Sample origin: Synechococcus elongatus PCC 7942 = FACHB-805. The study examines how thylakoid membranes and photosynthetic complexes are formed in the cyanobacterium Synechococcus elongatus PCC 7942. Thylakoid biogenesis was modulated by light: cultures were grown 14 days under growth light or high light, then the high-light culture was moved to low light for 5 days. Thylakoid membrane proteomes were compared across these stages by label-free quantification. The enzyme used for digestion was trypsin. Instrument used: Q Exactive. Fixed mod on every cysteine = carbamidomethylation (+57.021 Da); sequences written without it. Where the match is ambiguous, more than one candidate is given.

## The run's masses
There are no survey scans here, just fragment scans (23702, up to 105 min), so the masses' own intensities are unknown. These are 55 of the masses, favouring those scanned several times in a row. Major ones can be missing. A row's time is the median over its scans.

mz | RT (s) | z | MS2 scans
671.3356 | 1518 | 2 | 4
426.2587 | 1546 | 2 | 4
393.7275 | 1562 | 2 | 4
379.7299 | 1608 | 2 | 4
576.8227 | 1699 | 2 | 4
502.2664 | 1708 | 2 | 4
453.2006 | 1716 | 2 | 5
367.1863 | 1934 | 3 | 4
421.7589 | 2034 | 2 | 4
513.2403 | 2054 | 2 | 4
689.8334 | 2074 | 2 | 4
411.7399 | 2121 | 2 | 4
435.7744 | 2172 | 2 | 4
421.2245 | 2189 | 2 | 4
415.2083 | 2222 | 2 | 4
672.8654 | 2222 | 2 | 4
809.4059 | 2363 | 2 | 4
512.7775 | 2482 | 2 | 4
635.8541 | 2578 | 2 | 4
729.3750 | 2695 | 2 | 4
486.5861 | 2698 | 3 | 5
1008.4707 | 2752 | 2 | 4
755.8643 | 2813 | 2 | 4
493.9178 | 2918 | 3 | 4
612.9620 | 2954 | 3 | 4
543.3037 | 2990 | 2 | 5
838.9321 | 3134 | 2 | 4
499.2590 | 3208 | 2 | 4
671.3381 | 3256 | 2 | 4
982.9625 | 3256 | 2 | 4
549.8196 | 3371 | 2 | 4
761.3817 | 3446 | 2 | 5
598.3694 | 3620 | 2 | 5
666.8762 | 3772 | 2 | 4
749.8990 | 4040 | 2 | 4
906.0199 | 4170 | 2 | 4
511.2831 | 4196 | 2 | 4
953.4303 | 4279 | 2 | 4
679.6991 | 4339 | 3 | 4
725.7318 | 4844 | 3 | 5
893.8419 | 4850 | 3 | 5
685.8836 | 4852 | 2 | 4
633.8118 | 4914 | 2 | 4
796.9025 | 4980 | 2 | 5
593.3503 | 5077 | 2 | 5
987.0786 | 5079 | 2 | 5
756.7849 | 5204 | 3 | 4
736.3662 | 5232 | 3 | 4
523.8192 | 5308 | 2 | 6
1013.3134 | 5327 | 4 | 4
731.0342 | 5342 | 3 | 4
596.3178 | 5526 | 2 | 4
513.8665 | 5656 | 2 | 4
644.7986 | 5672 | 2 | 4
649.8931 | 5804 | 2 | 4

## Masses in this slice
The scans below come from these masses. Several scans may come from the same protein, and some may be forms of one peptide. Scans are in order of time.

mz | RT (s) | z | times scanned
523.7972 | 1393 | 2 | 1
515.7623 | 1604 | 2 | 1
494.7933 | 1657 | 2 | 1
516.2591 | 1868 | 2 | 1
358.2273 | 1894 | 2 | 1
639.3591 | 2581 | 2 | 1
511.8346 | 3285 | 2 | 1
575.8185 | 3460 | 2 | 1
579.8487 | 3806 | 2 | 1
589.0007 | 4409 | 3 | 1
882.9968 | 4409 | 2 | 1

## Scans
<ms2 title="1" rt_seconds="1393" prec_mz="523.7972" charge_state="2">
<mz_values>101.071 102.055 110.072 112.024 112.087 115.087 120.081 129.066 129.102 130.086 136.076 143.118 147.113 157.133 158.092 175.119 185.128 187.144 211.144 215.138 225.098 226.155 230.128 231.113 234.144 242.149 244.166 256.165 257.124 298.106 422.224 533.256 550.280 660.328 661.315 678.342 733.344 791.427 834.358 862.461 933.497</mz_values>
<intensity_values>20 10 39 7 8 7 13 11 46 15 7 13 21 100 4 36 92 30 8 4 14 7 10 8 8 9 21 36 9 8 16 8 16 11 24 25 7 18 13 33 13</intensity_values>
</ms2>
Ranked matches:
1. LAAIQQTSSK, 0.99
Protein: DNA recombination-mediator protein A (Synpcc7942_0864, Q31PX5)
Peak labels: 101.07 [immonium Q], 129.10 [y1-H2O+], 130.09 [y1-NH3+], 147.11 [y1+], 157.13 [a2+], 185.13 [b2+], 234.14 [y2+], 242.15 [internal-IQ], 256.17 [b3+], 257.12 [internal-QQ], 422.22 [y4+], 533.26 [y5-NH3+], 550.28 [y5+], 660.33 [y6-H2O+], 661.32 [y6-NH3+], 678.34 [y6+], 791.43 [y7+], 862.46 [y8+], 933.50 [y9+]

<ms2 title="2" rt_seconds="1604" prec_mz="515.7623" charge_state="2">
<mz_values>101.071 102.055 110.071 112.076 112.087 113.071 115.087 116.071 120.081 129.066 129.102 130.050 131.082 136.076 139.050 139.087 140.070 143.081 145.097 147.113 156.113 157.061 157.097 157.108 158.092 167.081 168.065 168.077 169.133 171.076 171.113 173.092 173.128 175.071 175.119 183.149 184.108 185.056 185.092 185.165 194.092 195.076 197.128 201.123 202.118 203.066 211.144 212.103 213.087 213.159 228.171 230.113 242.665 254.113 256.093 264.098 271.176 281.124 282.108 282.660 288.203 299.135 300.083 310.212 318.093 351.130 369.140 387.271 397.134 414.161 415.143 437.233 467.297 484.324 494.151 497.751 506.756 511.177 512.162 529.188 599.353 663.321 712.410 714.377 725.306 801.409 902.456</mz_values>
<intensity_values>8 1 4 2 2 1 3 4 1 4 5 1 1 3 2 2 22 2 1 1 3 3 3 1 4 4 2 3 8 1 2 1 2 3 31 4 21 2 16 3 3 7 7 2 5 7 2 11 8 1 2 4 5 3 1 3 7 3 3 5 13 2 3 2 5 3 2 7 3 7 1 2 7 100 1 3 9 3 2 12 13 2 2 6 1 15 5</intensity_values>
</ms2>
Ranked matches:
1. QTSDDPVLR, 0.99
Protein: Uncharacterized protein (Synpcc7942_2593, Q31JZ6)
Peak labels: 101.07 [a1+], 112.09 [immonium R-NH3], 157.11 [y1-H2O+], 158.09 [y1-NH3+], 169.13 [internal-PV-CO], 175.07 [internal-SD-CO], 175.12 [y1+], 185.06 [internal-SD-H2O], 185.17 [internal-VL-CO], 197.13 [internal-PV], 202.12 [a2+], 203.07 [internal-SD], 212.10 [b2-H2O+], 213.09 [b2-NH3+], 213.16 [internal-VL], 230.11 [b2+], 242.67 [y4++], 271.18 [y2-NH3+], 288.20 [y2+], 299.14 [b3-H2O+], 300.08 [internal-SDD-H2O], 310.21 [internal-PVL], 318.09 [internal-SDD], 387.27 [y3+], 414.16 [b4-H2O+], 415.14 [b4-NH3+], 467.30 [y4-NH3+], 484.32 [y4+], 506.76 [precursor-H2O++], 529.19 [b5-H2O+], 599.35 [y5+], 714.38 [y6+], 725.31 [b7-H2O+], 801.41 [y7+], 902.46 [y8+]

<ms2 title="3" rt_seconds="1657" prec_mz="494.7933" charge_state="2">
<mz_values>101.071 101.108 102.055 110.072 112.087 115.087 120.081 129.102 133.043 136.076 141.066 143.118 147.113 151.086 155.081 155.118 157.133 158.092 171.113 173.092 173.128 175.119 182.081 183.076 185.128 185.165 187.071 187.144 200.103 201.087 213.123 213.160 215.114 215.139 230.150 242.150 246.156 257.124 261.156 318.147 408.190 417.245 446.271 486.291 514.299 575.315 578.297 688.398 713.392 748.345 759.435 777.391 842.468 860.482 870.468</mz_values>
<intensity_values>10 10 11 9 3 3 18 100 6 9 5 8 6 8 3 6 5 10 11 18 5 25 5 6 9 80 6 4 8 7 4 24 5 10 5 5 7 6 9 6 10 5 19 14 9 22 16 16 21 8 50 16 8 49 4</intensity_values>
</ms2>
Ranked matches:
1. KTALETIGR, 0.99
Protein: Large ribosomal subunit protein bL9 (rplI, Q31K30)
Peak labels: 101.11 [a1+], 102.06 [immonium E], 112.09 [immonium R-NH3], 158.09 [y1-NH3+], 175.12 [y1+], 213.12 [b2-NH3+], 215.11 [y2-NH3+], 230.15 [b2+], 446.27 [y4+], 575.32 [y5+], 688.40 [y6+], 759.44 [y7+], 842.47 [y8-H2O+], 860.48 [y8+]

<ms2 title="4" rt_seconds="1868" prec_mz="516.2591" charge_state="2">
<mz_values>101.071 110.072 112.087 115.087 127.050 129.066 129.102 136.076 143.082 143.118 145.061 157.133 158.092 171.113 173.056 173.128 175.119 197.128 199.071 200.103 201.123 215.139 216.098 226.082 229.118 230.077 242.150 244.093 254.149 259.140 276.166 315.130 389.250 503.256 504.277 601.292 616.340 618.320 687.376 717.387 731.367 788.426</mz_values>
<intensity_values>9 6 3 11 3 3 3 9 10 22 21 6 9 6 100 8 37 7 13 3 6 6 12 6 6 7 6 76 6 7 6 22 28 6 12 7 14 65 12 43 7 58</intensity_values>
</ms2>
Ranked matches:
1. DGAAVNDLTR, 0.99
Protein: Uncharacterized protein (Synpcc7942_2593, Q31JZ6)
Peak labels: 101.07 [internal-GA-CO], 112.09 [immonium R-NH3], 115.09 [internal-AA-CO], 129.07 [internal-GA], 143.08 [internal-AA], 143.12 [internal-AV-CO], 145.06 [a2+], 158.09 [y1-NH3+], 171.11 [internal-AV], 173.06 [b2+], 175.12 [y1+], 197.13 [internal-LT-H2O], 200.10 [internal-GAA], 201.12 [internal-DL-CO], 215.14 [internal-LT], 216.10 [a3+], 226.08 [b3-H2O+], 229.12 [internal-DL], 230.08 [internal-ND], 242.15 [internal-AAV], 244.09 [b3+], 259.14 [y2-NH3+], 276.17 [y2+], 315.13 [b4+], 389.25 [y3+], 504.28 [y4+], 601.29 [y5-NH3+], 618.32 [y5+], 717.39 [y6+], 788.43 [y7+]

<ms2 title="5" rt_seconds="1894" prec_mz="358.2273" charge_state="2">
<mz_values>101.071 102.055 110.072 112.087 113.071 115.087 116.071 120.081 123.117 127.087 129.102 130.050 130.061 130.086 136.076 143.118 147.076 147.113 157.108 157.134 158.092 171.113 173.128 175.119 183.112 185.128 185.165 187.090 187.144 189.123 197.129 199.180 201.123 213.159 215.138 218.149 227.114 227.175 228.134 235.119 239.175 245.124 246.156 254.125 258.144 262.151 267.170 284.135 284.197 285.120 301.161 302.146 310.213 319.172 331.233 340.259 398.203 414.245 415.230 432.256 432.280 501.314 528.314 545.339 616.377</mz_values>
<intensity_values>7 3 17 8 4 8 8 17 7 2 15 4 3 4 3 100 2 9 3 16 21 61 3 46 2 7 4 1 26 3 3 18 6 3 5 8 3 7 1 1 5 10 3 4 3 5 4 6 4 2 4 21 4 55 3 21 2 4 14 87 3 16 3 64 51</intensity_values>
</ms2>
Ranked matches:
1. VAILGSR, 0.99
Protein: DNA recombination-mediator protein A (Synpcc7942_0864, Q31PX5)
Peak labels: 112.09 [immonium R-NH3], 143.12 [a2+], 157.11 [y1-H2O+], 157.13 [internal-AI-CO], 158.09 [y1-NH3+], 171.11 [b2+], 175.12 [y1+], 185.13 [internal-AI], 199.18 [internal-IL-CO], 227.18 [internal-IL], 245.12 [y2-NH3+], 258.14 [internal-LGS], 262.15 [y2+], 284.20 [b3+], 301.16 [y3-H2O+], 302.15 [y3-NH3+], 319.17 [y3+], 414.25 [y4-H2O+], 415.23 [y4-NH3+], 432.26 [y4+], 528.31 [y5-NH3+], 545.34 [y5+], 616.38 [y6+]

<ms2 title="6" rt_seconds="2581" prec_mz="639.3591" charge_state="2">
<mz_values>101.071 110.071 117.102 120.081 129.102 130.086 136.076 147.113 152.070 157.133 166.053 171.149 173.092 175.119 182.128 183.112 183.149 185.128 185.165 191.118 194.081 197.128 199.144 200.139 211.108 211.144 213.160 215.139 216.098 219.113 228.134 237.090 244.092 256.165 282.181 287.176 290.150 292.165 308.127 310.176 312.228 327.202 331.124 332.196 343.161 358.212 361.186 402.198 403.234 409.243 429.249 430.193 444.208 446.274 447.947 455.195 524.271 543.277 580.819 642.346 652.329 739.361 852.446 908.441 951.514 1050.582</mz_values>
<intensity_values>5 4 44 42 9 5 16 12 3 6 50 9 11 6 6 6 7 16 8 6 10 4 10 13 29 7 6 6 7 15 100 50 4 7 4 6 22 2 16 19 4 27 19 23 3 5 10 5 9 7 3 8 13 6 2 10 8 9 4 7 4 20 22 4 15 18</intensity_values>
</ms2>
Ranked matches:
1. VQVVLSQDVYK, 0.99
Protein: Large ribosomal subunit protein bL9 (rplI, Q31K30)
Peak labels: 101.07 [immonium Q], 129.10 [y1-H2O+], 130.09 [y1-NH3+], 136.08 [immonium Y], 147.11 [y1+], 200.14 [a2+], 211.11 [b2-NH3+], 228.13 [b2+], 292.17 [y2-H2O+], 310.18 [y2+], 312.23 [internal-VVL], 327.20 [b3+], 331.12 [internal-SQD], 343.16 [internal-QDV], 409.24 [y3+], 430.19 [internal-SQDV], 444.21 [internal-LSQD], 524.27 [y4+], 580.82 [y10-H2O++], 652.33 [y5+], 739.36 [y6+], 852.45 [y7+], 951.51 [y8+], 1050.58 [y9+]

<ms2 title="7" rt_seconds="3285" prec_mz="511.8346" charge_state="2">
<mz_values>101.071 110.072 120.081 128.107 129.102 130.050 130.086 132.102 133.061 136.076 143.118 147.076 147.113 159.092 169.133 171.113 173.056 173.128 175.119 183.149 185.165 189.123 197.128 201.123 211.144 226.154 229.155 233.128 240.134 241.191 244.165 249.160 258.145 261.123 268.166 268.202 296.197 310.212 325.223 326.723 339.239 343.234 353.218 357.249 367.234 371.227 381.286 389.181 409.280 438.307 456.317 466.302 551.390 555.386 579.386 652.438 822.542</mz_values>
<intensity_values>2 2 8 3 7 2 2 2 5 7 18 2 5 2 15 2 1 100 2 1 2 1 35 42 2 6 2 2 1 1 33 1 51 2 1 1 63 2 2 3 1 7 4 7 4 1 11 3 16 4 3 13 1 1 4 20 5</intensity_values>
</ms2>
Ranked matches:
1. SLGIPVVIPK, 0.99
Protein: Uncharacterized protein (Synpcc7942_1556, Q31MY3)
Peak labels: 129.10 [y1-H2O+], 130.09 [y1-NH3+], 143.12 [internal-LG-CO], 147.11 [y1+], 169.13 [internal-PV-CO], 171.11 [internal-LG], 173.13 [a2+], 183.15 [internal-IP-CO], 197.13 [internal-PV], 201.12 [b2+], 211.14 [internal-IP], 226.15 [y2-H2O+], 240.13 [b3-H2O+], 244.17 [y2+], 258.15 [b3+], 268.17 [internal-GIP], 296.20 [internal-PVV], 310.21 [internal-IPV], 326.72 [y6++], 339.24 [y3-H2O+], 343.23 [a4+], 353.22 [b4-H2O+], 357.25 [y3+], 367.23 [internal-GIPV], 371.23 [b4+], 409.28 [internal-IPVV], 438.31 [y4-H2O+], 456.32 [y4+], 555.39 [y5+], 652.44 [y6+], 822.54 [y8+]

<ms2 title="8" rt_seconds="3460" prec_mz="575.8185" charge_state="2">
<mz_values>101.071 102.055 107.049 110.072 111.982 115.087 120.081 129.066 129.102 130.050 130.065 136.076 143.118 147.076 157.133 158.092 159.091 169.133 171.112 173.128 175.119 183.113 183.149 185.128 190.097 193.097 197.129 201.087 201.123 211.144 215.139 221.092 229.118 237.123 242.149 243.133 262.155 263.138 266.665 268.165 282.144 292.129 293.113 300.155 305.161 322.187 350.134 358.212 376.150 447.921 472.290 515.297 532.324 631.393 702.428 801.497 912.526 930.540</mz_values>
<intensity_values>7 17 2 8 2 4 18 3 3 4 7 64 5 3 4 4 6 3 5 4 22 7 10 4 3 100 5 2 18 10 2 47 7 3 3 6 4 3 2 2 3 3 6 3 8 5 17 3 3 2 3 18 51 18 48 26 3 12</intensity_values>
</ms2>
Ranked matches:
1. GYEVAVPLFR, 0.99
Protein: Uncharacterized protein (Synpcc7942_1556, Q31MY3)
Peak labels: 102.06 [immonium E], 120.08 [immonium F], 136.08 [immonium Y], 143.12 [internal-VA-CO], 158.09 [y1-NH3+], 169.13 [internal-VP-CO], 171.11 [internal-VA], 175.12 [y1+], 183.15 [internal-PL-CO], 193.10 [a2+], 197.13 [internal-VP], 201.12 [internal-EV-CO], 211.14 [internal-PL], 221.09 [b2+], 229.12 [internal-EV], 268.17 [internal-AVP], 282.14 [internal-EVA-H2O], 293.11 [internal-YE], 300.16 [internal-EVA], 305.16 [y2-NH3+], 322.19 [y2+], 350.13 [b3+], 358.21 [internal-PLF], 515.30 [y4-NH3+], 532.32 [y4+], 631.39 [y5+], 702.43 [y6+], 801.50 [y7+], 912.53 [y8-H2O+], 930.54 [y8+]

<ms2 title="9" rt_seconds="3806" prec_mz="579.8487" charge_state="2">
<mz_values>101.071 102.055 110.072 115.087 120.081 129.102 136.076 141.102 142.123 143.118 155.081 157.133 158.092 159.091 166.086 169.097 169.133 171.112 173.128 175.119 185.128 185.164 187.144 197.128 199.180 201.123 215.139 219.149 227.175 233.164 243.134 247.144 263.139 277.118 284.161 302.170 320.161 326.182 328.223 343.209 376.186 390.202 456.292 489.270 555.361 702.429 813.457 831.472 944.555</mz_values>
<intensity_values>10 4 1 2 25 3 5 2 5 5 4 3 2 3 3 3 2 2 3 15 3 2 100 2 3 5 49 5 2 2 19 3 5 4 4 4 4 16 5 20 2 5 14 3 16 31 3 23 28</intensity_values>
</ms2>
Ranked matches:
1. TILEFVIPAR, 0.99
Protein: Large ribosomal subunit assembly factor BipA (bipA, Q31N14)
Peak labels: 102.06 [immonium E], 120.08 [immonium F], 141.10 [internal-PA-CO], 158.09 [y1-NH3+], 169.10 [internal-PA], 175.12 [y1+], 187.14 [a2+], 197.13 [b2-H2O+], 199.18 [internal-IL-CO], 215.14 [b2+], 219.15 [internal-FV-CO], 227.18 [internal-IL], 243.13 [internal-LE], 247.14 [internal-FV], 277.12 [internal-EF], 326.18 [y3-NH3+], 328.22 [b3+], 343.21 [y3+], 376.19 [internal-EFV], 390.20 [internal-LEF], 456.29 [y4+], 489.27 [internal-LEFV], 555.36 [y5+], 702.43 [y6+], 813.46 [y7-H2O+], 831.47 [y7+], 944.56 [y8+]

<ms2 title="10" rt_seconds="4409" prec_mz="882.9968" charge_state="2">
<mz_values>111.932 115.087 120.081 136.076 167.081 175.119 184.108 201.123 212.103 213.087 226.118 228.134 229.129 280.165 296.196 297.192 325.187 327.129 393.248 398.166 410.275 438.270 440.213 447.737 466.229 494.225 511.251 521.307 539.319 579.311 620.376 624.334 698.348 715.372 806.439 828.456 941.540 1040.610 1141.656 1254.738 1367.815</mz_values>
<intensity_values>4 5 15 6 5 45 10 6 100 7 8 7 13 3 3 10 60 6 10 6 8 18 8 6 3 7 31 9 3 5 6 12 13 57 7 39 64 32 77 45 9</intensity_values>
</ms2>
Ranked matches:
1. ADPNLLTVILPQSLDR, 0.99
Protein: DNA recombination-mediator protein A (Synpcc7942_0864, Q31PX5)
Peak labels: 175.12 [y1+], 184.11 [internal-PN-CO], 201.12 [internal-TV], 212.10 [internal-PN], 213.09 [internal-DP], 226.12 [internal-PQ], 228.13 [internal-NL], 325.19 [internal-PNL], 327.13 [internal-DPN], 398.17 [b4+], 438.27 [internal-PNLL], 440.21 [internal-DPNL], 494.23 [b5-NH3+], 511.25 [b5+], 539.32 [internal-PNLLT], 624.33 [b6+], 698.35 [y6-NH3+], 715.37 [y6+], 806.44 [b8-H2O+], 828.46 [y7+], 941.54 [y8+], 1040.61 [y9+], 1141.66 [y10+], 1254.74 [y11+], 1367.82 [y12+]

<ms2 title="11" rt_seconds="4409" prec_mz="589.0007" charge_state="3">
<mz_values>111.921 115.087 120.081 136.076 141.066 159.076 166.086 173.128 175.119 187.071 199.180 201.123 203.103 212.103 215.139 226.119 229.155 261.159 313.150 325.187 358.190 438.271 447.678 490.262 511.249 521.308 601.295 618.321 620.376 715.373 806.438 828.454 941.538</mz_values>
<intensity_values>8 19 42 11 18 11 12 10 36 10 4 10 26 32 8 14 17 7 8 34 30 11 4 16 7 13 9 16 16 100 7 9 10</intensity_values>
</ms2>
Same neutral mass as scan 10, at another charge and at about the same time. The peaks in common include scan 10's b5+, y1+, y6+, y7+ and y8+.
Ranked matches:
1. ADPNLLTVILPQSLDR, 0.99
Protein: DNA recombination-mediator protein A (Synpcc7942_0864, Q31PX5)
Peak labels: 159.08 [a2+], 173.13 [internal-TV-CO], 175.12 [y1+], 187.07 [b2+], 201.12 [internal-TV], 212.10 [internal-PN], 215.14 [internal-LT], 226.12 [internal-PQ], 313.15 [internal-PQS], 325.19 [internal-PNL], 358.19 [y6++], 438.27 [internal-PNLL], 490.26 [y4+], 511.25 [b5+], 601.30 [y5-NH3+], 618.32 [y5+], 715.37 [y6+], 806.44 [b8-H2O+], 828.45 [y7+], 941.54 [y8+]

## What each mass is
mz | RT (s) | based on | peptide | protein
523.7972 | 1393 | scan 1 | LAAIQQTSSK | DNA recombination-mediator protein A (Q31PX5)
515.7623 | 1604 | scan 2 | QTSDDPVLR | Uncharacterized protein (Q31JZ6)
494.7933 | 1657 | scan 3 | KTALETIGR | rplI
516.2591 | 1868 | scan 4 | DGAAVNDLTR | Uncharacterized protein (Q31JZ6)
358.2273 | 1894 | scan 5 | VAILGSR | DNA recombination-mediator protein A (Q31PX5)
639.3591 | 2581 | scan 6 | VQVVLSQDVYK | rplI
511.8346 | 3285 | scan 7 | SLGIPVVIPK | Uncharacterized protein (Q31MY3)
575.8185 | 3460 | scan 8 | GYEVAVPLFR | Uncharacterized protein (Q31MY3)
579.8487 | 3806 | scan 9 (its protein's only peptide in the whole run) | TILEFVIPAR | bipA (rests on one peptide)
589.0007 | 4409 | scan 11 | ADPNLLTVILPQSLDR | DNA recombination-mediator protein A (Q31PX5)
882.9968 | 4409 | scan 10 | ADPNLLTVILPQSLDR | DNA recombination-mediator protein A (Q31PX5)

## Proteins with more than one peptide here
- Scans 1, 5, 10 and 11: 3 peptides of DNA recombination-mediator protein A (Synpcc7942_0864, Q31PX5). These scans cover residues 22-31, 33-39 and 82-97 of its 172 residues.
- Scans 2 and 4: 2 peptides of Uncharacterized protein (Synpcc7942_2593, Q31JZ6). These scans cover residues 107-116 and 122-130 of its 178 residues.
- Scans 3 and 6: 2 peptides of Large ribosomal subunit protein bL9 (rplI, Q31K30). These scans cover residues 5-15 and 73-81 of its 152 residues.
- Scans 7 and 8: 2 peptides of Uncharacterized protein (Synpcc7942_1556, Q31MY3). These scans cover residues 38-47 and 110-119 of its 192 residues.